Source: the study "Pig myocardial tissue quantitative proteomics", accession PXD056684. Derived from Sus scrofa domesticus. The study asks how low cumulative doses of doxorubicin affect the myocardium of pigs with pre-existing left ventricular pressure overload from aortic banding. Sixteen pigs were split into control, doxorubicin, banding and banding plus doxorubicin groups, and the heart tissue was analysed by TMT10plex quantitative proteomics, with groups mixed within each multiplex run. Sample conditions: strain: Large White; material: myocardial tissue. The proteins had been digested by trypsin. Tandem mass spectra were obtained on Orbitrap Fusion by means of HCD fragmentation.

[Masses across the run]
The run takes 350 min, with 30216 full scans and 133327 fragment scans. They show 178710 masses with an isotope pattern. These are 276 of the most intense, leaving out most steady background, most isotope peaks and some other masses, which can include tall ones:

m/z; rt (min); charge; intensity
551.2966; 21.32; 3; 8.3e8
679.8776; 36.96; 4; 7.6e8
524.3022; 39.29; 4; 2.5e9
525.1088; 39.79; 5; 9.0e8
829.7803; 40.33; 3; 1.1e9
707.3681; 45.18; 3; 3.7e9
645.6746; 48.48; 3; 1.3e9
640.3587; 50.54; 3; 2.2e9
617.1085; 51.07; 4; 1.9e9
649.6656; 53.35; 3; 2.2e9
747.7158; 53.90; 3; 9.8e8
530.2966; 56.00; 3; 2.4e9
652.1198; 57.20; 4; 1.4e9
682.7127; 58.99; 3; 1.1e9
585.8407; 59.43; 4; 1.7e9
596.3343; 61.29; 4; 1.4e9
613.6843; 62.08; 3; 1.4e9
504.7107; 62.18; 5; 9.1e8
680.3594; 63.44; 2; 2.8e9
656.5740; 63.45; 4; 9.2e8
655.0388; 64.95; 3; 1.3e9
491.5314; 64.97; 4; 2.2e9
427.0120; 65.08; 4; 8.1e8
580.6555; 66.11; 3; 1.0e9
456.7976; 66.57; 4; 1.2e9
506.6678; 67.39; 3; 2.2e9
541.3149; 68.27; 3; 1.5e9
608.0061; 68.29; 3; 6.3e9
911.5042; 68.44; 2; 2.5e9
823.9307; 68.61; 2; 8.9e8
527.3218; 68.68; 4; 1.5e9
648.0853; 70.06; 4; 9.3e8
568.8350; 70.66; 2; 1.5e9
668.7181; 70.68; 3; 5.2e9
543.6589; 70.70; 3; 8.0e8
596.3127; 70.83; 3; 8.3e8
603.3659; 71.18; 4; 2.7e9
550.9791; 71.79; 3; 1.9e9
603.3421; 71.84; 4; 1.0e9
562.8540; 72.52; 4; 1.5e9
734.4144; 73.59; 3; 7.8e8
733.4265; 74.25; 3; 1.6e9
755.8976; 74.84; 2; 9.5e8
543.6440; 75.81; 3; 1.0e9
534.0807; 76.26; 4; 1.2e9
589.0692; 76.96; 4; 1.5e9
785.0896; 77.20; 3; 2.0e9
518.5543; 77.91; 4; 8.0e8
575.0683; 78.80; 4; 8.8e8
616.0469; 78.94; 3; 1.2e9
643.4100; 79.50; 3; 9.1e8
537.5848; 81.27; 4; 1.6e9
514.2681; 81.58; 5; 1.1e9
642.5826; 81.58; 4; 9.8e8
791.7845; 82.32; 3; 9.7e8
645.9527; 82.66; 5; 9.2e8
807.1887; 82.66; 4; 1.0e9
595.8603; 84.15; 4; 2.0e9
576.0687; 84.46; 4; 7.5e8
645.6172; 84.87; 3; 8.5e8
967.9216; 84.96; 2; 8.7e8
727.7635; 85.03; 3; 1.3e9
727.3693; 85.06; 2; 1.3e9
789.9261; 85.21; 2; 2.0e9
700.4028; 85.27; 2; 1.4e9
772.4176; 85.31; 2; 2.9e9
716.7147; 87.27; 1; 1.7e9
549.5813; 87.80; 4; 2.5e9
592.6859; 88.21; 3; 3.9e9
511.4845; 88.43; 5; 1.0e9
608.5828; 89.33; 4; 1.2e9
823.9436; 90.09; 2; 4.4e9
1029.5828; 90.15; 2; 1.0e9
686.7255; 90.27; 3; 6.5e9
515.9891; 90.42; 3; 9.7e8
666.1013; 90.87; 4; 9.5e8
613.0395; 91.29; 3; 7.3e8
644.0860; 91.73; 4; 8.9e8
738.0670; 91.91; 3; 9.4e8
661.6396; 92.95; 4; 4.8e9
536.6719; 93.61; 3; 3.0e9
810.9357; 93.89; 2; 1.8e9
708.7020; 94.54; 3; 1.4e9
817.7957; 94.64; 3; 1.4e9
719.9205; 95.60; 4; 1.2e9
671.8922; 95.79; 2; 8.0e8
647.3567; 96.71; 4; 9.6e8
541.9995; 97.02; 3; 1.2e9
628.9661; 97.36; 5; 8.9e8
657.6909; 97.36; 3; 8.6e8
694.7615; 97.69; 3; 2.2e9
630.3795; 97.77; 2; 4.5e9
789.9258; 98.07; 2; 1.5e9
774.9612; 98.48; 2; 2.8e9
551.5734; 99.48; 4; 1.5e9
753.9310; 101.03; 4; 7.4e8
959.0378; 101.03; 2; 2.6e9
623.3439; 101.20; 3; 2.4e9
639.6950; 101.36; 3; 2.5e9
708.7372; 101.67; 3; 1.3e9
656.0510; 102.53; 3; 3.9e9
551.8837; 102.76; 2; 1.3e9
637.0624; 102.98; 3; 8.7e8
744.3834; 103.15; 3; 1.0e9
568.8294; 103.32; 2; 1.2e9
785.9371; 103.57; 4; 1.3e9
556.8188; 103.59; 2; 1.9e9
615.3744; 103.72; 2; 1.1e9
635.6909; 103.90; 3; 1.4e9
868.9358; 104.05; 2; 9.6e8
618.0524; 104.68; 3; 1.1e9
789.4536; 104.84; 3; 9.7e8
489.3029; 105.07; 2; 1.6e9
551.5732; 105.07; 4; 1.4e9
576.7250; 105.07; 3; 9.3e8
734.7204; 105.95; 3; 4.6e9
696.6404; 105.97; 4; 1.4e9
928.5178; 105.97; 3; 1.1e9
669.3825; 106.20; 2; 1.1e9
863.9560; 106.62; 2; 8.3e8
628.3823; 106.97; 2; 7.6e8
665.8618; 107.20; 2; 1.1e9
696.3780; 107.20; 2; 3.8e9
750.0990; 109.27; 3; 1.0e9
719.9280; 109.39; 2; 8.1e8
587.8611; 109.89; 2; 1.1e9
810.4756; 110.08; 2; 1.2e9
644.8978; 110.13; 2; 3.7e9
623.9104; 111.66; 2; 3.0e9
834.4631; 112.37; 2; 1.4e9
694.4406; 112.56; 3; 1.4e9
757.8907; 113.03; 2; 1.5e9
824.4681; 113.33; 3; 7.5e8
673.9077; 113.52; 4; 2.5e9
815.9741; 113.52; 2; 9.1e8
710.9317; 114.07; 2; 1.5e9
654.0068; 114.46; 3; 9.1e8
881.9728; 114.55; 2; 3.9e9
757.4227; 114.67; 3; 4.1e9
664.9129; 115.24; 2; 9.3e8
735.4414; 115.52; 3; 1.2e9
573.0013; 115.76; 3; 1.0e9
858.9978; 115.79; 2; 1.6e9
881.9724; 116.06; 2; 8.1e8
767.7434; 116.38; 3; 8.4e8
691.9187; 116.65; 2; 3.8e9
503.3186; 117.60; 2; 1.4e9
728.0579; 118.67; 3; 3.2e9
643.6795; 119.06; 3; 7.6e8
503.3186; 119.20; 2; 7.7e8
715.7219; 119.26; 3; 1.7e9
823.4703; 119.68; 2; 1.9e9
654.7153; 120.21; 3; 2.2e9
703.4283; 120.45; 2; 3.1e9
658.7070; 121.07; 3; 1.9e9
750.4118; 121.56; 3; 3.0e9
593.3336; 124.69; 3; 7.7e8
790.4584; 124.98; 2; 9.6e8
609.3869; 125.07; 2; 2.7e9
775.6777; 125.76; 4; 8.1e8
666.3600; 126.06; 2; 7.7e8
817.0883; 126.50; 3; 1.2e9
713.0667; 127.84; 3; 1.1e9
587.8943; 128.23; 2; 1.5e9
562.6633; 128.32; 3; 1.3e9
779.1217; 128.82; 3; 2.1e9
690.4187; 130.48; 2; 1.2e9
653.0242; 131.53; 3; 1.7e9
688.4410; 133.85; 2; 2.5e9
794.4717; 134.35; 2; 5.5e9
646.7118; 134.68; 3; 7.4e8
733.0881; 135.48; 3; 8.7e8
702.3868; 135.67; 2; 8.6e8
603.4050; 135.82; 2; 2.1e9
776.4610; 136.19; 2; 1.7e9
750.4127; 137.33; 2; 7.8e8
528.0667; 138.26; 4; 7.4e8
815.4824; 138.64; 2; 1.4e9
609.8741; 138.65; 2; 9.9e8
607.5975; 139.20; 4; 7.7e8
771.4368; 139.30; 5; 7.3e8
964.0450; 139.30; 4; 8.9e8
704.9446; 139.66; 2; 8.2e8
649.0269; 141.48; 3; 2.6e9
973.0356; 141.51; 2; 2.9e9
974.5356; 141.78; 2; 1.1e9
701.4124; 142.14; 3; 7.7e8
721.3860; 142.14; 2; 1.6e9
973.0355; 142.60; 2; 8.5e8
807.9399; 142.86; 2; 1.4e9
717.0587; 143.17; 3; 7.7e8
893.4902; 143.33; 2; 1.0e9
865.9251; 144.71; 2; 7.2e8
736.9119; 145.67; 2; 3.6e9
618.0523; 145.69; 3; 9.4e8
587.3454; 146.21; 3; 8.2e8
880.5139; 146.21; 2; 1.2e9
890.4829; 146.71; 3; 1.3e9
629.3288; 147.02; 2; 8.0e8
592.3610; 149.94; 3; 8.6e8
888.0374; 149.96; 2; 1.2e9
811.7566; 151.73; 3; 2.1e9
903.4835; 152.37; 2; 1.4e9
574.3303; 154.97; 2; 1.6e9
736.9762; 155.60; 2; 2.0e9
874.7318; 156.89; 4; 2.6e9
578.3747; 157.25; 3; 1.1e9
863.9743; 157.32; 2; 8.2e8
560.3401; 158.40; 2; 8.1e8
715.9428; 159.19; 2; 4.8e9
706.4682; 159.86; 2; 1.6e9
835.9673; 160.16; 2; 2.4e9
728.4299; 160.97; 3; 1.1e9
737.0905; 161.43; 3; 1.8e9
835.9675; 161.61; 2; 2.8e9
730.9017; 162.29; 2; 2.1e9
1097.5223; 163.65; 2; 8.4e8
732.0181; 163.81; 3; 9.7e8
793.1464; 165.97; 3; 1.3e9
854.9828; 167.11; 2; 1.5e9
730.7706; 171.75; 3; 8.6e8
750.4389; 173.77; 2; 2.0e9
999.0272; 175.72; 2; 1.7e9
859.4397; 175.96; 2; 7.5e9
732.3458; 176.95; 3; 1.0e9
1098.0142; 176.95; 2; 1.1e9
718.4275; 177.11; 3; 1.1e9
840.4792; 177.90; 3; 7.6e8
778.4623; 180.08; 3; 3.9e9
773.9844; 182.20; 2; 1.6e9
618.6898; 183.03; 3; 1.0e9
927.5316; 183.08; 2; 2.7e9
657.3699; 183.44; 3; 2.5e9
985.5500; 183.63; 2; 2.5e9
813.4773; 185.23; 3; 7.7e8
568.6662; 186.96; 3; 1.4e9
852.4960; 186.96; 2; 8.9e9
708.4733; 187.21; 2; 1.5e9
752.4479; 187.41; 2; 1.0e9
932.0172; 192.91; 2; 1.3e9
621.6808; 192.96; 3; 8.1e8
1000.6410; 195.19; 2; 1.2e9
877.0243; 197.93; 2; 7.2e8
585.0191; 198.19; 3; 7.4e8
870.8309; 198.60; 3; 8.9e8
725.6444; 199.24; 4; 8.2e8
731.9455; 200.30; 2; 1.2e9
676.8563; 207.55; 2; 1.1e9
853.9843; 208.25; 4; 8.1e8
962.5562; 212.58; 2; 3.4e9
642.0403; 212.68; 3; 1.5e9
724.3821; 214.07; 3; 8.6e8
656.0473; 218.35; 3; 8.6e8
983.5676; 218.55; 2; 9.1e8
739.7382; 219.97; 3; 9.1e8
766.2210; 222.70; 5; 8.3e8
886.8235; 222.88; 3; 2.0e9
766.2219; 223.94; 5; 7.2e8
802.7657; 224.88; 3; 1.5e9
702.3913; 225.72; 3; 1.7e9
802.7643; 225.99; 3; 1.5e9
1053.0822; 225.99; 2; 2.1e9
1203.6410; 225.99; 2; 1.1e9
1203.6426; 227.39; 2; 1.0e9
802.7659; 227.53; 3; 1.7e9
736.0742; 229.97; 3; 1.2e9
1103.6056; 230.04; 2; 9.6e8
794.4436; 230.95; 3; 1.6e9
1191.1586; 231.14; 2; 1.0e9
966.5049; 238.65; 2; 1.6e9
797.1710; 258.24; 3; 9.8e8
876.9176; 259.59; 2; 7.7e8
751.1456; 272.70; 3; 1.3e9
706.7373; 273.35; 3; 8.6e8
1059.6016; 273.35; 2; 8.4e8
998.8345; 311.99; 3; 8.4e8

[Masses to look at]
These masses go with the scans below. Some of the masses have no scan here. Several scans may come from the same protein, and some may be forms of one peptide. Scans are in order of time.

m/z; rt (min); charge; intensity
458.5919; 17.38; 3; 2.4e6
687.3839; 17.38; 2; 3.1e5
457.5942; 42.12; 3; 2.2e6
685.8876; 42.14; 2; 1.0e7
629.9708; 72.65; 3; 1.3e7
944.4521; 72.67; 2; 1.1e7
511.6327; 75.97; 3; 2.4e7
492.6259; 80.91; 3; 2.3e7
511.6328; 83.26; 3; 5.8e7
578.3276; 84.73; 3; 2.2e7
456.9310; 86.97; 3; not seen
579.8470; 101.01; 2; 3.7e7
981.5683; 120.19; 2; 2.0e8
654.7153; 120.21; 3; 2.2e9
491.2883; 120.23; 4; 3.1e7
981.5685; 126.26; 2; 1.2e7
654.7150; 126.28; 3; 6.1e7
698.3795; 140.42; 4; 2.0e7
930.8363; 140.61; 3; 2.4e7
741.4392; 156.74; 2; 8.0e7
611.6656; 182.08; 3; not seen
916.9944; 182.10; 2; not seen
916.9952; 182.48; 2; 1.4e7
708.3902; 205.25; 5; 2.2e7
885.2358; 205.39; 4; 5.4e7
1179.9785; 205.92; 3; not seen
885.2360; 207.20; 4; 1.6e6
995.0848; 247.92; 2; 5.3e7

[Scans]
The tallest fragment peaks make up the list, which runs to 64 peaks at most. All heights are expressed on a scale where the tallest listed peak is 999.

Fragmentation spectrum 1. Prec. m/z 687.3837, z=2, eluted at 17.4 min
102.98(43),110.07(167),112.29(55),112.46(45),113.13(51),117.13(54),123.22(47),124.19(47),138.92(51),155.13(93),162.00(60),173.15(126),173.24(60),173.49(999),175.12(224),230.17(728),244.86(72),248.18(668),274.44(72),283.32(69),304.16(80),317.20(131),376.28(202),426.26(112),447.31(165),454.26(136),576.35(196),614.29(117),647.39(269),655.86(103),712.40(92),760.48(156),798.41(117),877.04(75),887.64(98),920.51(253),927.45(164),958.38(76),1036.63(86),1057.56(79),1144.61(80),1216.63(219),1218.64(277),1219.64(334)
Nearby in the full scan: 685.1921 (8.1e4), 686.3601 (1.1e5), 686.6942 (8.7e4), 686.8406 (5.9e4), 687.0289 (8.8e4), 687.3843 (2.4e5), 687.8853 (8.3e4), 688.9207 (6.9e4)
Labelled peaks:
- imm. H, 110.07
- tag ion, 230.17
- b1, 317.20
- y1, 376.28
- a2, 426.26
- y2, 447.31
- b2, 454.26
- y3, 576.35
- b3, 614.29
- y4, 647.39
- y5, 760.48
- b5, 798.41
- y6, 920.51
- b6, 927.45
- y7, 1057.56
Peptide candidates:
- (+229.16)-SHC(+57.02)IAEAK(+229.16) (almost certain)
Source protein: Albumin (ALB, P08835)

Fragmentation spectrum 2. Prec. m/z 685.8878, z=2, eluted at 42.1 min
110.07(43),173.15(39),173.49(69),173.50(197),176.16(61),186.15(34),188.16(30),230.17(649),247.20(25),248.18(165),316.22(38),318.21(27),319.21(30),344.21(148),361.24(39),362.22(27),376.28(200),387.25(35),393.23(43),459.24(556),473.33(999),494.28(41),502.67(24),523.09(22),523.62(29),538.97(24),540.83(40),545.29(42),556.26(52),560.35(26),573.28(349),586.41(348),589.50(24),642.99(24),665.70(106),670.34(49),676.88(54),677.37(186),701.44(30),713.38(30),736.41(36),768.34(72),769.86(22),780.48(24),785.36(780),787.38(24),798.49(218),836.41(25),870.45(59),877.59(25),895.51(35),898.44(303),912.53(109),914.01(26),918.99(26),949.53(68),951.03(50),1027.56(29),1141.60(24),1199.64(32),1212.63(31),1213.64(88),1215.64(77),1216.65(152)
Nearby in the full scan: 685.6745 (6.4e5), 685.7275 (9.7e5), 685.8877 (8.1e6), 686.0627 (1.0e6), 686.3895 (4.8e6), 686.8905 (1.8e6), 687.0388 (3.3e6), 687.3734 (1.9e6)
Labelled peaks:
- tag ion, 230.17
- a1, 316.22
- b1, 344.21
- y1, 376.28
- b2, 459.24
- y2, 473.33
- a3, 545.29
- b3-17, 556.26
- b3, 573.28
- y3, 586.41
- b4, 670.34
- parent-18^2, 676.88
- parent-17^2, 677.37
- y4, 701.44
- b5-17, 768.34
- y5-18, 780.48
- b5, 785.36
- y5, 798.49
- a6, 870.45
- y6-17, 895.51
- b6, 898.44
- y6, 912.53
- y7, 1027.56
Peptide candidates:
- (+229.16)-NDNPDIPK(+229.16) (almost certain)
Source protein: Albumin (ALB, P08835)

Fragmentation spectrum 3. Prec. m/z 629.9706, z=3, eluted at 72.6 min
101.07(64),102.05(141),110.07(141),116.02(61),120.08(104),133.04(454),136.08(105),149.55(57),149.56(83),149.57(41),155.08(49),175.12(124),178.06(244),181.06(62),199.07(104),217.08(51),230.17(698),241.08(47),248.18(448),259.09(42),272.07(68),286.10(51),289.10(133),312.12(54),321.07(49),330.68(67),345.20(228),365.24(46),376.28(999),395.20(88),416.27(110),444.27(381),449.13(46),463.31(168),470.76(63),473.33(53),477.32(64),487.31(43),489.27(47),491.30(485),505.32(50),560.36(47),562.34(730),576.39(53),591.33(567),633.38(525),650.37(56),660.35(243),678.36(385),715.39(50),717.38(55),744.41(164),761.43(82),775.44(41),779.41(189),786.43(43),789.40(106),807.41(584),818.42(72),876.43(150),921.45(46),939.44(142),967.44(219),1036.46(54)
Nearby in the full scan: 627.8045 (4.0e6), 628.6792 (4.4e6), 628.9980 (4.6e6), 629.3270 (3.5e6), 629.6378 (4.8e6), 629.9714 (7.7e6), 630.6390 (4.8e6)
Labelled peaks:
- imm. Q, 101.07
- imm. E, 102.05
- imm. F, 120.08
- imm. C(cam), 133.04
- internal-SE-18, 199.07
- internal-SE, 217.08
- tag ion, 230.17
- internal-C(+57.02)Q, 289.10
- internal-C(+57.02)C(+57.02), 321.07
- b1, 345.20
- y1, 376.28
- a2, 416.27
- b2, 444.27
- internal-C(+57.02)C(+57.02)Q, 449.13
- y2, 491.30
- y3, 562.34
- b3, 591.33
- y4, 633.38
- a4, 650.37
- b4-18, 660.35
- b4, 678.36
- y5-17, 744.41
- y5, 761.43
- a5, 779.41
- b5-18, 789.40
- b5, 807.41
- a6, 939.44
- b6, 967.44
Peptide candidates:
- (+229.16)-DVFSEC(+57.02)C(+57.02)QAADK(+229.16) (almost certain)
Source protein: Albumin (ALB, P08835)

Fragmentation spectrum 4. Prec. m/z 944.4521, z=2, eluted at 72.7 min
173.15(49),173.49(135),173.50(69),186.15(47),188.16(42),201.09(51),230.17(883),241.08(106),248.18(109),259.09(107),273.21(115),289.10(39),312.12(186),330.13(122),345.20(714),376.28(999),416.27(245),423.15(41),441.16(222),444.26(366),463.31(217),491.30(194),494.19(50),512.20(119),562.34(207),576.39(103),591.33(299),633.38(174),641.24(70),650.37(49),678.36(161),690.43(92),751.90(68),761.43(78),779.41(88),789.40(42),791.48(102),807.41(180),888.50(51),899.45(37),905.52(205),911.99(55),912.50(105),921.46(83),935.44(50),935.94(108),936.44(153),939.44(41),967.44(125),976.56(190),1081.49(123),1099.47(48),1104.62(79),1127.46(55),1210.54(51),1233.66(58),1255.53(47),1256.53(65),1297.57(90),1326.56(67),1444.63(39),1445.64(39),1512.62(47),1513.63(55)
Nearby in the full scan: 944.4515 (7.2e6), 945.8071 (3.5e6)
Same neutral mass as scan 3, at another charge and at about the same time. Shared peaks include that scan's b4, b5, b6, y1, y2, y3, y4 and y5.
Labelled peaks:
- tag ion, 230.17
- internal-C(+57.02)Q, 289.10
- b1, 345.20
- y1, 376.28
- a2, 416.27
- b2, 444.26
- y2, 491.30
- y3, 562.34
- b3, 591.33
- y4, 633.38
- a4, 650.37
- b4, 678.36
- y5, 761.43
- a5, 779.41
- b5-18, 789.40
- b5, 807.41
- y6, 921.46
- parent-18^2, 935.44
- parent-17^2, 935.94
- parent-17^2 iso1, 936.44
- a6, 939.44
- b6, 967.44
- y7, 1081.49
- a7, 1099.47
- b7, 1127.46
- y8, 1210.54
- b8, 1255.53
- b8 iso1, 1256.53
- y9, 1297.57
- b9, 1326.56
- y10, 1444.63
- y10 iso1, 1445.64
- b11, 1512.62
- b11 iso1, 1513.63
Peptide candidates:
- (+229.16)-DVFSEC(+57.02)C(+57.02)QAADK(+229.16) (almost certain)
Source protein: Albumin (ALB, P08835)

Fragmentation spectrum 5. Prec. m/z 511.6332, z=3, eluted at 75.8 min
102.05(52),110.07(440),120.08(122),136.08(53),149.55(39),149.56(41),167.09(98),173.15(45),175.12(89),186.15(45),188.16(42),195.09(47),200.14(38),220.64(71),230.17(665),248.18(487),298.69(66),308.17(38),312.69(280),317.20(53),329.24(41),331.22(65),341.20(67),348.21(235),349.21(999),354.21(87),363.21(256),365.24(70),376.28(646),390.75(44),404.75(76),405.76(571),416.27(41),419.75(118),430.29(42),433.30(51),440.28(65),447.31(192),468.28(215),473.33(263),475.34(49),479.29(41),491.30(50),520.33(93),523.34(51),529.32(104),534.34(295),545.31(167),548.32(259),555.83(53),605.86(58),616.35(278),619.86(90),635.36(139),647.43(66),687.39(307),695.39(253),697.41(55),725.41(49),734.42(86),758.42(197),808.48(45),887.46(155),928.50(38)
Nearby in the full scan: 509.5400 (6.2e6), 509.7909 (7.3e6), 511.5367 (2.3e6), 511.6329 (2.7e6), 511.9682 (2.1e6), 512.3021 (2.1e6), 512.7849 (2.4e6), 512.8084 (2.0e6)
Labelled peaks:
- imm. H, 110.07
- imm. F, 120.08
- tag ion, 230.17
- b3^2, 312.69
- b1, 317.20
- b4-18^2, 354.21
- b4^2, 363.21
- y1, 376.28
- b5^2, 419.75
- b2, 430.29
- y2, 491.30
- y3, 548.32
- y4, 695.39
- b4, 725.41
- y5, 808.48
Peptide candidates:
- (+229.16)-SIH(+57.02)TLFGDK(+229.16) (more likely than not)
- (+229.16)-SLH(+57.02)TLFGDK(+229.16) (less likely)
Source protein: Albumin (ALB, P08835)

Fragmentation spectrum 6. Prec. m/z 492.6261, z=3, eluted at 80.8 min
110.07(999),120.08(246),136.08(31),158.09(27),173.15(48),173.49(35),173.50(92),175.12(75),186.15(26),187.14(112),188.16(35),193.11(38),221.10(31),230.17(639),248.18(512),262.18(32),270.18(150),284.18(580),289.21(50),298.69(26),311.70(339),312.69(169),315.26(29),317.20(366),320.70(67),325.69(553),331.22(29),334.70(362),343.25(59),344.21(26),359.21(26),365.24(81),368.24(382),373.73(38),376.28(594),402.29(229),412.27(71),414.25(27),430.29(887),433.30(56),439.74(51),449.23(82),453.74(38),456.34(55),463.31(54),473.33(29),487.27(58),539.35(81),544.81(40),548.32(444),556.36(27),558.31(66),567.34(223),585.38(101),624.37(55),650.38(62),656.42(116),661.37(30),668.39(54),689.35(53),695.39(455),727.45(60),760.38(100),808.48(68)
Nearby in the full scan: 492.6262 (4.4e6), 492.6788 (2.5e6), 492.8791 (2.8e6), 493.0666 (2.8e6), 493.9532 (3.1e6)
Labelled peaks:
- imm. H, 110.07
- imm. F, 120.08
- tag ion, 230.17
- b3^2, 284.18
- a1, 289.21
- b1, 317.20
- b4-18^2, 325.69
- b4^2, 334.70
- y1, 376.28
- a2, 402.29
- b2-18, 412.27
- b2, 430.29
- a3, 539.35
- y3, 548.32
- b3, 567.34
- b4-18, 650.38
- b4, 668.39
- y4, 695.39
- y5, 808.48
Peptide candidates:
- (+229.16)-SIHTLFGDK(+229.16) (more likely than not)
- (+229.16)-SLHTLFGDK(+229.16) (less likely)
Source protein: Albumin (ALB, P08835)

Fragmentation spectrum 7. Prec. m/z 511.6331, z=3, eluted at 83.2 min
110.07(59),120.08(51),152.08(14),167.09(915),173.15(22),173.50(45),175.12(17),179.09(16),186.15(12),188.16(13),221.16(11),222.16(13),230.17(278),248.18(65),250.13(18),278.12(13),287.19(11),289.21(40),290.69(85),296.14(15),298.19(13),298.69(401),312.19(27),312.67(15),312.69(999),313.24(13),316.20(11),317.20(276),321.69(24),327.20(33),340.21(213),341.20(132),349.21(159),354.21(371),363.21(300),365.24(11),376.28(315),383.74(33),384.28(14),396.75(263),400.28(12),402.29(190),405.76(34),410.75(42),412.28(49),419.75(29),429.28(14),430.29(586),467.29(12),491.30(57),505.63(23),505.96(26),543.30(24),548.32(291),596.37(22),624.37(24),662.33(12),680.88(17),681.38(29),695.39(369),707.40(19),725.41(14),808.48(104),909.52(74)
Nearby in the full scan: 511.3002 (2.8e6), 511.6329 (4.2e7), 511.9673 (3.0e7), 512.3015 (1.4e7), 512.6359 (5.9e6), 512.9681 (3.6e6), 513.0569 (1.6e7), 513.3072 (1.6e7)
Labelled peaks:
- imm. H, 110.07
- imm. F, 120.08
- tag ion, 230.17
- internal-H(+57.02)T-18, 278.12
- a1, 289.21
- internal-H(+57.02)T, 296.14
- b3^2, 312.69
- b1, 317.20
- b4-18^2, 354.21
- b4^2, 363.21
- y1, 376.28
- a2, 402.29
- b5-18^2, 410.75
- b2-18, 412.28
- b5^2, 419.75
- b2, 430.29
- y2, 491.30
- parent-18^3, 505.63
- parent-18^3 iso1, 505.96
- y7-18^2, 543.30
- y3, 548.32
- a3, 596.37
- b3, 624.37
- y4, 695.39
- b4-18, 707.40
- b4, 725.41
- y5, 808.48
- y6, 909.52
Peptide candidates:
- (+229.16)-SIH(+57.02)TLFGDK(+229.16) (more likely than not)
- (+229.16)-SLH(+57.02)TLFGDK(+229.16) (less likely)
Source protein: Albumin (ALB, P08835)

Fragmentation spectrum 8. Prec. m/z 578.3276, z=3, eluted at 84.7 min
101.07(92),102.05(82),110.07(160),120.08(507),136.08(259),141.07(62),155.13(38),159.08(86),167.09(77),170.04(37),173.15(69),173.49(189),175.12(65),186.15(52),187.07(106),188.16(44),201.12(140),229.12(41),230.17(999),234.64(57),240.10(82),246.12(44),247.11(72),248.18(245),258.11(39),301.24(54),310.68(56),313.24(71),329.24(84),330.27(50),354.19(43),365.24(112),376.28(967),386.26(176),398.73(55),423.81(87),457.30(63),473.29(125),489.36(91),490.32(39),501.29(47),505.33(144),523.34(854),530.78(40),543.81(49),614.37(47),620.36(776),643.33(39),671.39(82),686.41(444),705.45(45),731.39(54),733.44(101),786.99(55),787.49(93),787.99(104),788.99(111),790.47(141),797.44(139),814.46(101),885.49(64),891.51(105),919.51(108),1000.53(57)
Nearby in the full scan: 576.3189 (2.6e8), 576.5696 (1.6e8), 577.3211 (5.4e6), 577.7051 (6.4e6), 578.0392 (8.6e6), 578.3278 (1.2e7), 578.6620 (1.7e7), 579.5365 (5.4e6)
Labelled peaks:
- imm. Q, 101.07
- imm. E, 102.05
- imm. F, 120.08
- imm. Y, 136.08
- internal-GE-28, 159.08
- internal-GE, 187.07
- internal-DL-28, 201.12
- internal-DL, 229.12
- tag ion, 230.17
- internal-EQ-18, 240.10
- internal-EQ, 258.11
- b3^2, 310.68
- y1, 376.28
- internal-K(+229.16)D, 473.29
- b2, 505.33
- y2, 523.34
- b3, 620.36
- y3, 686.41
- a4, 705.45
- b4, 733.44
- b5, 790.47
- y4-17, 797.44
- y4, 814.46
- a6, 891.51
- b6, 919.51
- y6, 1000.53
Peptide candidates:
- FK(+229.16)DLGEQYFK(+229.16) (almost certain)
Source protein: Albumin (ALB, P08835)

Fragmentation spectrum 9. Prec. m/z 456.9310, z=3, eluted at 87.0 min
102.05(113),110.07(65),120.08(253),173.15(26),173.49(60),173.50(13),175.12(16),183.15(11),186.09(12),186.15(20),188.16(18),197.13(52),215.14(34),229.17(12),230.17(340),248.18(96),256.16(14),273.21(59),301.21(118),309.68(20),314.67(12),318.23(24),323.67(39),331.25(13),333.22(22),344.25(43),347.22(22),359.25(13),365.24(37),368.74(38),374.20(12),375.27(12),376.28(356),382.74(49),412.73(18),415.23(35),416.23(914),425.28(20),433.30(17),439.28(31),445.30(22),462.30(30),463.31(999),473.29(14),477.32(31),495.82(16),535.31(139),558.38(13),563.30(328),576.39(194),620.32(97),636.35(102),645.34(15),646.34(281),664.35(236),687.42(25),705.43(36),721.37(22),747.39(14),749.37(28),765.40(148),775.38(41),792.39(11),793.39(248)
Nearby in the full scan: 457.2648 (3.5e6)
Labelled peaks:
- imm. E, 102.05
- imm. F, 120.08
- tag ion, 230.17
- a1, 273.21
- b1, 301.21
- y1-17, 359.25
- y1, 376.28
- b2, 416.23
- y2-18, 445.30
- y2, 463.31
- a3, 535.31
- y3-18, 558.38
- b3, 563.30
- y3, 576.39
- a4, 636.35
- b4-18, 646.34
- b4, 664.35
- y4-18, 687.42
- y4, 705.43
- a5, 765.40
- b5-18, 775.38
- b5, 793.39
Peptide candidates:
- (+229.16)-ADFTEISK(+229.16) (almost certain)
Source protein: Albumin (ALB, P08835)

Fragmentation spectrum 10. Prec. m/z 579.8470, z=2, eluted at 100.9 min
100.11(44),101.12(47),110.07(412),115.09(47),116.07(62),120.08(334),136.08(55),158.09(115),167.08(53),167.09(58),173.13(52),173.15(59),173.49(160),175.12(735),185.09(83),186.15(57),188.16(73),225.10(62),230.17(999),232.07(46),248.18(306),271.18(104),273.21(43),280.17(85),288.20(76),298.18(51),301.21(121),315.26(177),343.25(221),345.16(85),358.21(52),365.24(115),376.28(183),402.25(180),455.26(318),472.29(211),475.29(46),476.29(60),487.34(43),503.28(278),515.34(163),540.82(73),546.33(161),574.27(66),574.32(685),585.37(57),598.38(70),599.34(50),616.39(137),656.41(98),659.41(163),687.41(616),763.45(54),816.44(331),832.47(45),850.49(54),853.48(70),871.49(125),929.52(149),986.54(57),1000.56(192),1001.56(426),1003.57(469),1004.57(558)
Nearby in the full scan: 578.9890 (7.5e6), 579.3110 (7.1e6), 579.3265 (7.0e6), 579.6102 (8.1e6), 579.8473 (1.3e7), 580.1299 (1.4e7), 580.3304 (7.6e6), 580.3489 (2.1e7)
Labelled peaks:
- y1-17, 158.09
- internal-PS-18, 167.08
- y1, 175.12
- internal-PS, 185.09
- tag ion, 230.17
- internal-C(+57.02)A, 232.07
- y2-17, 271.18
- internal-IPS-18, 280.17
- y2, 288.20
- internal-IPS, 298.18
- a1, 315.26
- b1, 343.25
- internal-C(+57.02)AI, 345.16
- y3-17, 358.21
- y4-17, 455.26
- y4, 472.29
- a2, 475.29
- b2, 503.28
- a3, 546.33
- b3, 574.32
- y5, 585.37
- y6, 656.41
- a4, 659.41
- b4, 687.41
- y7, 816.44
- b6-18, 853.48
- b6, 871.49
Peptide candidates:
- (+229.16)-LC(+57.02)AIPSLR (almost certain)
Source protein: Albumin (ALB, P08835)

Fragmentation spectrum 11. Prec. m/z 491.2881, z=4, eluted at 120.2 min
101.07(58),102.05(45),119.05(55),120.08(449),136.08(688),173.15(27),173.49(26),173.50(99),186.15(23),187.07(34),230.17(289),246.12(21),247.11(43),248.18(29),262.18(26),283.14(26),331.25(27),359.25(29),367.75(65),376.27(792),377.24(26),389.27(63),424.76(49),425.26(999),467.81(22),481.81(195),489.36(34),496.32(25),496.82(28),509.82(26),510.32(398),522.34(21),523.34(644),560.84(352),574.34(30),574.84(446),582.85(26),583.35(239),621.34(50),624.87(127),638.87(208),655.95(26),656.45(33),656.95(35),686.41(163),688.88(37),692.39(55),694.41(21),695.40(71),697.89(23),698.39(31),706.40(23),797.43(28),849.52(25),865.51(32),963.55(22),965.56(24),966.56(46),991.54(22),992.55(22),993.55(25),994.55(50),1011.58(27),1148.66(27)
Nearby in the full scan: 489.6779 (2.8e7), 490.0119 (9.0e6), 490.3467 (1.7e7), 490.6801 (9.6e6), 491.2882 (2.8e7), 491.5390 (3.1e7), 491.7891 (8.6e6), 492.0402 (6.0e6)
Against scan 8, this peptide measures about 229.16 Da heavier. Shared peaks include scan 8's y1, y2 and y3. Shifted by that mass, divided by the ion's charge: that scan's b3 to 849.52, b3^2 to 425.26, b6 to 1148.66.
Labelled peaks:
- imm. Q, 101.07
- imm. E, 102.05
- imm. F, 120.08
- imm. Y, 136.08
- internal-GE, 187.07
- tag ion, 230.17
- y2^2, 262.18
- y1-17, 359.25
- b2^2, 367.75
- y1, 376.27
- b1, 377.24
- b3^2, 425.26
- b4^2, 481.81
- b5^2, 510.32
- y2, 523.34
- b6^2, 574.84
- b7^2, 638.87
- y3, 686.41
- y4-17, 797.43
- b3, 849.52
- b6, 1148.66
Peptide candidates:
- (+229.16)-FK(+229.16)DLGEQYFK(+229.16) (almost certain)
Source protein: Albumin (ALB, P08835)

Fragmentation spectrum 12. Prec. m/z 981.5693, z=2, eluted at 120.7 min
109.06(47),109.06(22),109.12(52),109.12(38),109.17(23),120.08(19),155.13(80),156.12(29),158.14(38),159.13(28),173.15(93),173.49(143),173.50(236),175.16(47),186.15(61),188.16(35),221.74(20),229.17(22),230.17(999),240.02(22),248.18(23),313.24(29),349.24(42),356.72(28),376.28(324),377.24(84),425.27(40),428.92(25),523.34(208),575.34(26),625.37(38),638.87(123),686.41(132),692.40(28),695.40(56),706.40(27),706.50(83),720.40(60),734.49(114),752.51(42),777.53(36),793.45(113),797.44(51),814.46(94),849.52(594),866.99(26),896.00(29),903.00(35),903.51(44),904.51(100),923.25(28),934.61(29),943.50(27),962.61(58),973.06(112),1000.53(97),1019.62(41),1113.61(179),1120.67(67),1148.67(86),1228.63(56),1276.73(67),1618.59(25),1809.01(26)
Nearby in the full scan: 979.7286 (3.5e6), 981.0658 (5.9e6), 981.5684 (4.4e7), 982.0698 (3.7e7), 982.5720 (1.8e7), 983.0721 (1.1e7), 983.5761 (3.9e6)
Same neutral mass as scan 11, at another charge and at about the same time. The peaks in common include scan 11's b1, b3, b6, b7^2, y1, y2 and y3.
Labelled peaks:
- imm. F, 120.08
- tag ion, 230.17
- a1, 349.24
- y1, 376.28
- b1, 377.24
- y2, 523.34
- b7^2, 638.87
- y3, 686.41
- a2, 706.50
- b8^2, 720.40
- b2, 734.49
- y9^2, 793.45
- y4-17, 797.44
- y4, 814.46
- b3, 849.52
- a4, 934.61
- y5, 943.50
- b4, 962.61
- parent-17^2, 973.06
- y6, 1000.53
- b5, 1019.62
- y7, 1113.61
- a6, 1120.67
- b6, 1148.67
- y8, 1228.63
- b7, 1276.73
Peptide candidates:
- (+229.16)-FK(+229.16)DLGEQYFK(+229.16) (almost certain)
Source protein: Albumin (ALB, P08835)

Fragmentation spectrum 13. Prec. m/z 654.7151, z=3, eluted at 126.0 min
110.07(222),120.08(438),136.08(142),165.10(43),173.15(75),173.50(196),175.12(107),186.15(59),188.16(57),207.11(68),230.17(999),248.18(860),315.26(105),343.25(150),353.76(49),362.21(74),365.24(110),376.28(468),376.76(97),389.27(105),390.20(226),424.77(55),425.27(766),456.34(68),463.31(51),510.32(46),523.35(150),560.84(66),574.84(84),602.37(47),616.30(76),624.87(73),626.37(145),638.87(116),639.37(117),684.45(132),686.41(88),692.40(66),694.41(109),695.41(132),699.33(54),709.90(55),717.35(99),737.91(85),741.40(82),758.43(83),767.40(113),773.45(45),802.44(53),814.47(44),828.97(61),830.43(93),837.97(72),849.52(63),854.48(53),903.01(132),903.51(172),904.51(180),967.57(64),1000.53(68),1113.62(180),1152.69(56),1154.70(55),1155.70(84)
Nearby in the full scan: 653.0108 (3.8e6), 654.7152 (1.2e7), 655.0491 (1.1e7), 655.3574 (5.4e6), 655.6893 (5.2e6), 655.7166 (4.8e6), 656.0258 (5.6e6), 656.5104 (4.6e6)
The same neutral mass as scan 11, in a different charge state, but 6 min later. Shared peaks include scan 11's b3, b3^2, b5^2, b6^2, b7^2, y1, y2 and y3.
Labelled peaks:
- imm. F, 120.08
- imm. Y, 136.08
- tag ion, 230.17
- y1, 376.28
- b3^2, 425.27
- b5^2, 510.32
- y2, 523.35
- b6^2, 574.84
- b7^2, 638.87
- b7^2 iso1, 639.37
- y3, 686.41
- y4, 814.47
- b3, 849.52
- y6, 1000.53
- y7, 1113.62
Peptide candidates:
- (+229.16)-FK(+229.16)DLGEQYFK(+229.16) (almost certain)
Source protein: Albumin (ALB, P08835)
Probable co-eluting peptide: (+229.16)-ILLDYSK(+229.16) (2+), giving b2 456.34, y2 463.31, y3 626.37, b4 684.45, y4 741.40, y5 854.48, y6 967.57

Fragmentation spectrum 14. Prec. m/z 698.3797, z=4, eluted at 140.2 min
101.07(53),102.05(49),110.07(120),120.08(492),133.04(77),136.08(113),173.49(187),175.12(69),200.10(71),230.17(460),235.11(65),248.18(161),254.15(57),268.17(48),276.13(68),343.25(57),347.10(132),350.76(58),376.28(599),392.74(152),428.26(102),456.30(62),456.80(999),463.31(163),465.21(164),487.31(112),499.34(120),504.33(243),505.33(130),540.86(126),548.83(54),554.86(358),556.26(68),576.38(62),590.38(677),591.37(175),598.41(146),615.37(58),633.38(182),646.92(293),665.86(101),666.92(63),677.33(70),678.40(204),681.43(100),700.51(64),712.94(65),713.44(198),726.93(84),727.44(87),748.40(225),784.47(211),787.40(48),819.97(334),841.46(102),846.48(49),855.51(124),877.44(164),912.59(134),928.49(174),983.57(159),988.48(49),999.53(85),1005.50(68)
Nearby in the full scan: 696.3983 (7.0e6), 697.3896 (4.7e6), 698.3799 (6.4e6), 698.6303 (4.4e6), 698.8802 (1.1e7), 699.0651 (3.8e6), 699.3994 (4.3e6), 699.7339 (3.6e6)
Labelled peaks:
- imm. Q, 101.07
- imm. E, 102.05
- imm. F, 120.08
- imm. C(cam), 133.04
- tag ion, 230.17
- internal-PVA, 268.17
- internal-FQ, 276.13
- b1, 343.25
- internal-C(+57.02)AD, 347.10
- b2^2, 350.76
- y1, 376.28
- b4^2, 456.80
- y2-17, 487.31
- y2, 504.33
- b5^2, 505.33
- b6^2, 554.86
- b7^2, 590.38
- y3-18, 615.37
- y3, 633.38
- b8^2, 646.92
- b2, 700.51
- b9^2, 726.93
- b9^2 iso1, 727.44
- y4, 748.40
- b11^2, 819.97
- y5, 877.44
- b4, 912.59
- y6-17, 988.48
- y6, 1005.50
Peptide candidates:
- (+229.16)-LK(+229.16)PDPVALC(+57.02)ADFQEDEQK(+229.16) (almost certain)
Source protein: Albumin (ALB, P08835)

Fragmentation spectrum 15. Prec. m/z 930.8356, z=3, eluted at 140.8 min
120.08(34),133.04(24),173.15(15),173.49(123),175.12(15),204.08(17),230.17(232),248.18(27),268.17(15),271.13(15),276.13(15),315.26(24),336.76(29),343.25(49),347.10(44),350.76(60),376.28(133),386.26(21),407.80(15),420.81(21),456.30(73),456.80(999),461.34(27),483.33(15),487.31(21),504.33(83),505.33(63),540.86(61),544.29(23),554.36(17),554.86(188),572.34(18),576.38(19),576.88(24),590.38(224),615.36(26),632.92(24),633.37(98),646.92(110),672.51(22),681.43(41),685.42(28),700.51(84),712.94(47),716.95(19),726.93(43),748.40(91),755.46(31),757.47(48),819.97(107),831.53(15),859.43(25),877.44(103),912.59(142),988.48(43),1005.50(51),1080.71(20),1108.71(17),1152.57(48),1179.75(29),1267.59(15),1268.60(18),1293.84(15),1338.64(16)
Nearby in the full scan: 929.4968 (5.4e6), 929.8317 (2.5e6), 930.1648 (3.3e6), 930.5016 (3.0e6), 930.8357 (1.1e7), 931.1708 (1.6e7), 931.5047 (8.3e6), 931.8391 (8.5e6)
Same neutral mass as scan 14, in a different charge state. Recurring here: that scan's b9^2, b11^2, y1, y2, y3, y4, y5 and y6.
Labelled peaks:
- imm. F, 120.08
- imm. C(cam), 133.04
- tag ion, 230.17
- internal-PVA, 268.17
- internal-FQ, 276.13
- a1, 315.26
- b1, 343.25
- internal-C(+57.02)AD, 347.10
- b2^2, 350.76
- y1, 376.28
- b4^2, 456.80
- y2-17, 487.31
- y2, 504.33
- b5^2, 505.33
- b6^2, 554.86
- b7^2, 590.38
- y3-18, 615.36
- y3, 633.37
- b8^2, 646.92
- a2, 672.51
- b2, 700.51
- b9^2, 726.93
- y4, 748.40
- b11^2, 819.97
- y5-18, 859.43
- y5, 877.44
- b4, 912.59
- y6-17, 988.48
- y6, 1005.50
- a6, 1080.71
- b6, 1108.71
- y7, 1152.57
- b7, 1179.75
- y8, 1267.59
- y8 iso1, 1268.60
- y9, 1338.64
Peptide candidates:
- (+229.16)-LK(+229.16)PDPVALC(+57.02)ADFQEDEQK(+229.16) (almost certain)
Source protein: Albumin (ALB, P08835)

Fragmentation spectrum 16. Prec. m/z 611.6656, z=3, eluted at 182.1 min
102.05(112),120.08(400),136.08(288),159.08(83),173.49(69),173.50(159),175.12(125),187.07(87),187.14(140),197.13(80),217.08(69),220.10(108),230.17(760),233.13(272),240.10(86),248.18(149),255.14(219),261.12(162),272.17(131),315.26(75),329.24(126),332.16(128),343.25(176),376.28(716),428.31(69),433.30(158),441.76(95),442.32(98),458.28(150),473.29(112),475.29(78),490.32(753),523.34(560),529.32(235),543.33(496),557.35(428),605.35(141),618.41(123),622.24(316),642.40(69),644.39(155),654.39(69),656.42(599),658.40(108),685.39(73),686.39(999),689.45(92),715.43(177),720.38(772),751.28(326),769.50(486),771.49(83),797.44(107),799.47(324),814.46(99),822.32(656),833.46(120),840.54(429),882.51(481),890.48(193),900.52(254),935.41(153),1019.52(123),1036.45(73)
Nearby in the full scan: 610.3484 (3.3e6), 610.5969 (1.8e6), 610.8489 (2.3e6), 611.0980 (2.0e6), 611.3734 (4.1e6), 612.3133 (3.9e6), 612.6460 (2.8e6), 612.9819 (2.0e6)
Compared with scan 8, the neutral mass is about 100.01 Da heavier. Shared peaks include that scan's y1, y2 and y4. Shifted by that mass: that scan's b2 to 605.35, b3 to 720.38, b4 to 833.46, b5 to 890.48, b6 to 1019.52.
Labelled peaks:
- imm. E, 102.05
- imm. F, 120.08
- imm. Y, 136.08
- tag ion, 230.17
- y1, 376.28
- y2, 523.34
- b2, 605.35
- b3, 720.38
- y4-17, 797.44
- y4, 814.46
- b4, 833.46
- b5, 890.48
- b6, 1019.52
Peptide candidates:
- (+229.16)-FK(+100.02)DLGEQYFK(+229.16) (highly likely)
Source protein: Albumin (ALB, P08835)

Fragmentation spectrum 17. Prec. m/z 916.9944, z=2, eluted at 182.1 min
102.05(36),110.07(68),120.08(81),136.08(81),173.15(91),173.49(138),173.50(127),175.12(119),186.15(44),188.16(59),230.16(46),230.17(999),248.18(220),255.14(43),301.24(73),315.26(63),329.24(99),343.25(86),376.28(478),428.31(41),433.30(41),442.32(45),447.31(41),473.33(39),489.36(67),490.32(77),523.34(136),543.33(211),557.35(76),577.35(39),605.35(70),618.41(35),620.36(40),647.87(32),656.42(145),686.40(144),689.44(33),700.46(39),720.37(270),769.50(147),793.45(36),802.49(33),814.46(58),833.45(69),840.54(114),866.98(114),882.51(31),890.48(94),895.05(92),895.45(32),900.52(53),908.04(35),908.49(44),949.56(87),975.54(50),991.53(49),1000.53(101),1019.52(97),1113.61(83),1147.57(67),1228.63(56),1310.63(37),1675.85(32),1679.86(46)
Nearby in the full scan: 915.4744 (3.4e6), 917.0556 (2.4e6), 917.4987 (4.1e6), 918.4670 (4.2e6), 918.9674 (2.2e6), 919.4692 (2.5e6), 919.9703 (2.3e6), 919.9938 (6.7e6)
Same neutral mass as scan 16, in a different charge state and at about the same time. The peaks in common include scan 16's b2, b3, b4, b5, b6, y1, y2 and y4.
Labelled peaks:
- imm. E, 102.05
- imm. F, 120.08
- imm. Y, 136.08
- tag ion, 230.17
- y1, 376.28
- y2, 523.34
- a2, 577.35
- b2, 605.35
- y3, 686.40
- b3, 720.37
- y4, 814.46
- b4, 833.45
- b5, 890.48
- parent-17^2, 908.49
- a6, 991.53
- y6, 1000.53
- b6, 1019.52
- y7, 1113.61
- b7, 1147.57
- y8, 1228.63
- b8, 1310.63
Peptide candidates:
- (+229.16)-FK(+100.02)DLGEQYFK(+229.16) (highly likely)
Source protein: Albumin (ALB, P08835)

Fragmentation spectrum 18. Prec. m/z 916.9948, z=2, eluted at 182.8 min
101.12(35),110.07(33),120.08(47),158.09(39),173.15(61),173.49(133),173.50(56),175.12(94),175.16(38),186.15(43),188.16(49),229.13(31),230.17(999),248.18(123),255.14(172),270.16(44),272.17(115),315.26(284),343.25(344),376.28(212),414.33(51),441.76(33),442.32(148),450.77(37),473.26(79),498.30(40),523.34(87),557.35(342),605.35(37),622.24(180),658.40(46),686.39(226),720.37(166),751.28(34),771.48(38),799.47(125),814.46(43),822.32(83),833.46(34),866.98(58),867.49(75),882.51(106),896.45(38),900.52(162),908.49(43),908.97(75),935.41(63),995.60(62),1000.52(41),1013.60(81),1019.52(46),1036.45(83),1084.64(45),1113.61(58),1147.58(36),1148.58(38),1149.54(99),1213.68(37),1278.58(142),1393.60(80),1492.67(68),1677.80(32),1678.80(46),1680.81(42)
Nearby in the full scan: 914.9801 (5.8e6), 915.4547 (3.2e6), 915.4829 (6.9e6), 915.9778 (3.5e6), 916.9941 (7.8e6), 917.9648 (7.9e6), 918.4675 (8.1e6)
Labelled peaks:
- imm. F, 120.08
- tag ion, 230.17
- y1, 376.28
- y2, 523.34
- b2, 605.35
- b3, 720.37
- y4, 814.46
- b4, 833.46
- y6, 1000.52
- b6, 1019.52
- y7, 1113.61
- b7, 1147.58
- b7 iso1, 1148.58
Peptide candidates:
- (+229.16)-FK(+100.02)DLGEQYFK(+229.16) (about even)
Source protein: Albumin (ALB, P08835), if the peptide is right

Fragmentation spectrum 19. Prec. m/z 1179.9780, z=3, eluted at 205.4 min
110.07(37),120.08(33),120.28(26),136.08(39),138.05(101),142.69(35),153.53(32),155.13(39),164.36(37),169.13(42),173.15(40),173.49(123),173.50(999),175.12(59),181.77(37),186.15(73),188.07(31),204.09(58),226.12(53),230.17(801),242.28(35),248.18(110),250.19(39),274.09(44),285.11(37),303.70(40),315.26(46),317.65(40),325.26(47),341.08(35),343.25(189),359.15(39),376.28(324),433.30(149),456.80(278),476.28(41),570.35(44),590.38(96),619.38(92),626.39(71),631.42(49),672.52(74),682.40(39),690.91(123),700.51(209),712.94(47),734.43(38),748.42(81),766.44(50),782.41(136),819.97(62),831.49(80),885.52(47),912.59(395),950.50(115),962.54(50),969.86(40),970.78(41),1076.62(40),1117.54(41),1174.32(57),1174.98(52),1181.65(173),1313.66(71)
Relative to scan 14, this peptide measures about 747.42 Da heavier. The peaks in common include scan 14's b1, b2, b4, b4^2, b7^2, b11^2 and y1.
Labelled peaks:
- imm. F, 120.08
- tag ion, 230.17
- a1, 315.26
- b1, 343.25
- y1, 376.28
- y2, 433.30
- b4^2, 456.80
- internal-K(+229.16)PD, 570.35
- b7^2, 590.38
- y3, 619.38
- y6^2, 626.39
- a2, 672.52
- y7^2, 690.91
- b2, 700.51
- y8^2, 748.42
- y4, 766.44
- b11^2, 819.97
- b4, 912.59
- y11^2, 950.50
- y18^2, 1313.66
Peptide candidates:
- (+229.16)-LK(+229.16)PDPVALC(+57.02)ADFQEDEQK(+229.16)FWGK(+229.16) (almost certain)
Source protein: Albumin (ALB, P08835)

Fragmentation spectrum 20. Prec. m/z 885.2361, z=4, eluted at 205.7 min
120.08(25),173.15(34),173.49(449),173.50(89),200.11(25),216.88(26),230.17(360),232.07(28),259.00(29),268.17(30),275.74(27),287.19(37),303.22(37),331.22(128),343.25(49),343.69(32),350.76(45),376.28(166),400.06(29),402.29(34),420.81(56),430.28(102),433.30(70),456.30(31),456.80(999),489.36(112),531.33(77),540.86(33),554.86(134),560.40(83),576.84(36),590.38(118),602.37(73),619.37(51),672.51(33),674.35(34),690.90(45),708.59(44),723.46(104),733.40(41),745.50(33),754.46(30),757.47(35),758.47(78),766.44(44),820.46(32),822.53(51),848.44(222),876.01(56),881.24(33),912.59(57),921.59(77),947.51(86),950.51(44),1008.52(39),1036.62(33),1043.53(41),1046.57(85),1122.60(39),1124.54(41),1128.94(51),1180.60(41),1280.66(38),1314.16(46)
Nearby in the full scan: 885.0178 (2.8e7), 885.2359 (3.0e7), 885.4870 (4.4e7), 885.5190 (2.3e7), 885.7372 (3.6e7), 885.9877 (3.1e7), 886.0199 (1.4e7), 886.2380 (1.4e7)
Same neutral mass as scan 19, in a different charge state and at about the same time. Recurring here: that scan's b4, b4^2, b7^2, y1, y2, y3, y4 and y7^2.
Labelled peaks:
- imm. F, 120.08
- tag ion, 230.17
- internal-PVA, 268.17
- b1, 343.25
- b2^2, 350.76
- y1, 376.28
- y2, 433.30
- b4^2, 456.80
- b6^2, 554.86
- b7^2, 590.38
- y3, 619.37
- y7^2, 690.90
- y4, 766.44
- b4, 912.59
- y13^2, 1043.53
Peptide candidates:
- (+229.16)-LK(+229.16)PDPVALC(+57.02)ADFQEDEQK(+229.16)FWGK(+229.16) (almost certain)
Source protein: Albumin (ALB, P08835)

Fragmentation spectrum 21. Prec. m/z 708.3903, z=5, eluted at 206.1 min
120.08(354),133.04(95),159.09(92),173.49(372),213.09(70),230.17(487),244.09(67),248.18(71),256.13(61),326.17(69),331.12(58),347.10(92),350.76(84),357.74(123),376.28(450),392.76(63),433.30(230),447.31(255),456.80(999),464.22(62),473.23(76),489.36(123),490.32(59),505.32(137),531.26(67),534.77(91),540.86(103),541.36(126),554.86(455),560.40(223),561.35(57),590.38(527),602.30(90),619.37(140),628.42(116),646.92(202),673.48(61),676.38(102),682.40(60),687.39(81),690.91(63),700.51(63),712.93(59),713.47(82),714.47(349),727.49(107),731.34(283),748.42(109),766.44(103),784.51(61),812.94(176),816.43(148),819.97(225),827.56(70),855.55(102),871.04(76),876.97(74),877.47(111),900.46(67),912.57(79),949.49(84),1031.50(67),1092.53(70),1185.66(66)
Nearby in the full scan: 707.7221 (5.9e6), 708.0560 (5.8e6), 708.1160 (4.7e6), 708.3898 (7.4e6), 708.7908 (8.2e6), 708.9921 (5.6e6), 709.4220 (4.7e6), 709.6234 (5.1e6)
Same neutral mass as scan 20, at another charge and at about the same time. The peaks in common include scan 20's b4^2, b6^2, b7^2, y1, y2, y3, y4 and y7^2.
Labelled peaks:
- imm. F, 120.08
- imm. C(cam), 133.04
- imm. W, 159.09
- internal-PD, 213.09
- tag ion, 230.17
- internal-C(+57.02)AD, 347.10
- b2^2, 350.76
- y1, 376.28
- y2, 433.30
- b4^2, 456.80
- b5^2, 505.32
- b6^2, 554.86
- b7^2, 590.38
- y3, 619.37
- b8^2, 646.92
- y7^2, 690.91
- b2, 700.51
- y8^2, 748.42
- y4, 766.44
- y9^2, 812.94
- b11^2, 819.97
- y10^2, 876.97
- y10^2 iso1, 877.47
Peptide candidates:
- (+229.16)-LK(+229.16)PDPVALC(+57.02)ADFQEDEQK(+229.16)FWGK(+229.16) (almost certain)
Source protein: Albumin (ALB, P08835)
Probable co-eluting peptide: (+229.16)-VTVVVGASQDIIPQLK(+229.16) (3+), giving y2 489.36, b4 628.42, y4 714.47, b5 727.49, b6 784.51, y5 827.56, b7 855.55, b10 1185.66

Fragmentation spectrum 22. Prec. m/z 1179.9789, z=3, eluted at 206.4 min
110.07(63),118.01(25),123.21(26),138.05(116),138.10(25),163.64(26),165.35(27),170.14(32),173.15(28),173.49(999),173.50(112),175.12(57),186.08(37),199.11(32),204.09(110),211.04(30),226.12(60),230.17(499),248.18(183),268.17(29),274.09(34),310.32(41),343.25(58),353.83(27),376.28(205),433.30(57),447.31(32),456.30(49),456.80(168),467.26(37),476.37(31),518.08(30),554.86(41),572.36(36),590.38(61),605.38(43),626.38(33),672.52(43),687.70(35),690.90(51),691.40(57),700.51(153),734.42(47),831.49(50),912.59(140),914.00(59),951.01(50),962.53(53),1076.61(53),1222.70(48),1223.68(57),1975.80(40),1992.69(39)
The same neutral mass as scan 21, at another charge and at about the same time. Shared peaks include that scan's b2, b4^2, b6^2, b7^2, y1 and y2.
Labelled peaks:
- tag ion, 230.17
- internal-PVA, 268.17
- b1, 343.25
- y1, 376.28
- y2, 433.30
- b4^2, 456.80
- b6^2, 554.86
- b7^2, 590.38
- y6^2, 626.38
- a2, 672.52
- b2, 700.51
- b4, 912.59
Peptide candidates:
- (+229.16)-LK(+229.16)PDPVALC(+57.02)ADFQEDEQK(+229.16)FWGK(+229.16) (highly likely)
Source protein: Albumin (ALB, P08835)

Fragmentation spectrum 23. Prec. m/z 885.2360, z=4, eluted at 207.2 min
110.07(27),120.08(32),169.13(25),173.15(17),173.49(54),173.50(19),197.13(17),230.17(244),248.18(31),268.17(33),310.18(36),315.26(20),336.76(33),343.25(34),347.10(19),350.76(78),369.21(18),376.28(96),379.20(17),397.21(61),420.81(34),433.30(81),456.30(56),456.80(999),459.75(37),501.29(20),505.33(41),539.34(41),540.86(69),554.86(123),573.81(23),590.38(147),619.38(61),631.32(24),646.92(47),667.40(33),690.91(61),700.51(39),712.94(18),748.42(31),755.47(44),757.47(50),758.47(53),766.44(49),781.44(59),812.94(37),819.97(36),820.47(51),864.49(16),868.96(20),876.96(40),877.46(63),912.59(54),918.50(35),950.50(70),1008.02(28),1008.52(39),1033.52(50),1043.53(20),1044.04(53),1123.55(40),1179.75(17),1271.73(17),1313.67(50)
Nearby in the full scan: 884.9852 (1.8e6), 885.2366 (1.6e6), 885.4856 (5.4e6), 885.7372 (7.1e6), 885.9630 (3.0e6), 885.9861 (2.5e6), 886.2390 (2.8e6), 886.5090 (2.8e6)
Same neutral mass as scan 22, in a different charge state. Recurring here: that scan's b1, b2, b4, b4^2, b6^2, b7^2, y1 and y2.
Labelled peaks:
- imm. F, 120.08
- internal-PV-28, 169.13
- internal-PV, 197.13
- tag ion, 230.17
- internal-PVA, 268.17
- a1, 315.26
- b1, 343.25
- internal-C(+57.02)AD, 347.10
- b2^2, 350.76
- y1, 376.28
- y2, 433.30
- b4^2, 456.80
- b5^2, 505.33
- b6^2, 554.86
- b7^2, 590.38
- y3, 619.38
- b8^2, 646.92
- internal-K(+229.16)PDP, 667.40
- y7^2, 690.91
- b2, 700.51
- y8^2, 748.42
- y4, 766.44
- y9^2, 812.94
- b11^2, 819.97
- b11^2 iso1, 820.47
- y10^2, 876.96
- y10^2 iso1, 877.46
- b4, 912.59
- y11^2, 950.50
- y12^2, 1008.02
- y12^2 iso1, 1008.52
- y13^2, 1043.53
- y14^2, 1123.55
- b7, 1179.75
- y18^2, 1313.67
Peptide candidates:
- (+229.16)-LK(+229.16)PDPVALC(+57.02)ADFQEDEQK(+229.16)FWGK(+229.16) (almost certain)
Source protein: Albumin (ALB, P08835)

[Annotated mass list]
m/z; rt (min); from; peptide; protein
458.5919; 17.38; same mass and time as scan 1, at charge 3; (+229.16)-SHC(+57.02)IAEAK(+229.16); ALB
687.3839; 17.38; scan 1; (+229.16)-SHC(+57.02)IAEAK(+229.16); ALB
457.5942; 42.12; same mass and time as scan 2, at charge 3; (+229.16)-NDNPDIPK(+229.16); ALB
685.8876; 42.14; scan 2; (+229.16)-NDNPDIPK(+229.16); ALB
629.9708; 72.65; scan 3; (+229.16)-DVFSEC(+57.02)C(+57.02)QAADK(+229.16); ALB
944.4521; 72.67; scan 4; (+229.16)-DVFSEC(+57.02)C(+57.02)QAADK(+229.16); ALB
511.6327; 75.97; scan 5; (+229.16)-SIH(+57.02)TLFGDK(+229.16) (I or L uncertain); ALB
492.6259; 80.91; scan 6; (+229.16)-SIHTLFGDK(+229.16) (I or L uncertain); ALB
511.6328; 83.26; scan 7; (+229.16)-SIH(+57.02)TLFGDK(+229.16) (I or L uncertain); ALB
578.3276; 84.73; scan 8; FK(+229.16)DLGEQYFK(+229.16); ALB
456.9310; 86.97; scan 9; (+229.16)-ADFTEISK(+229.16); ALB
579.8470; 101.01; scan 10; (+229.16)-LC(+57.02)AIPSLR; ALB
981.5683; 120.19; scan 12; (+229.16)-FK(+229.16)DLGEQYFK(+229.16); ALB
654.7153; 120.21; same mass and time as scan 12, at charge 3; (+229.16)-FK(+229.16)DLGEQYFK(+229.16); ALB
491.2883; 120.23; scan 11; (+229.16)-FK(+229.16)DLGEQYFK(+229.16); ALB
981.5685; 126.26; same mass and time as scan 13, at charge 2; (+229.16)-FK(+229.16)DLGEQYFK(+229.16); ALB
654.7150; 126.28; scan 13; (+229.16)-FK(+229.16)DLGEQYFK(+229.16); ALB
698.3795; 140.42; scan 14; (+229.16)-LK(+229.16)PDPVALC(+57.02)ADFQEDEQK(+229.16); ALB
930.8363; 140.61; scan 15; (+229.16)-LK(+229.16)PDPVALC(+57.02)ADFQEDEQK(+229.16); ALB
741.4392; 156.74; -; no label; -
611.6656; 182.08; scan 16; (+229.16)-FK(+100.02)DLGEQYFK(+229.16); ALB
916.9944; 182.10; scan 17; (+229.16)-FK(+100.02)DLGEQYFK(+229.16); ALB
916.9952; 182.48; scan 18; (+229.16)-FK(+100.02)DLGEQYFK(+229.16) (only a guess); ALB, if the peptide is right
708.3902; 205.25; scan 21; (+229.16)-LK(+229.16)PDPVALC(+57.02)ADFQEDEQK(+229.16)FWGK(+229.16); ALB
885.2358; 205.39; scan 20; (+229.16)-LK(+229.16)PDPVALC(+57.02)ADFQEDEQK(+229.16)FWGK(+229.16); ALB
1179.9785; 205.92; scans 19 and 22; (+229.16)-LK(+229.16)PDPVALC(+57.02)ADFQEDEQK(+229.16)FWGK(+229.16); ALB
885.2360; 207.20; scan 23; (+229.16)-LK(+229.16)PDPVALC(+57.02)ADFQEDEQK(+229.16)FWGK(+229.16); ALB
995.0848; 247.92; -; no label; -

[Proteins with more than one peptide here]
- Scans 1, 2, 3, 4, 5, 6, 7, 8, 9, 10, 11, 12, 13, 14, 15, 16, 17, 19, 20, 21, 22 and 23: 9 peptides of Albumin (ALB, P08835). These scans cover residues 35-44, 89-105, 131-160, 186-197, 249-256 and 310-317 of its 607 residues. Scan 18 may belong here too.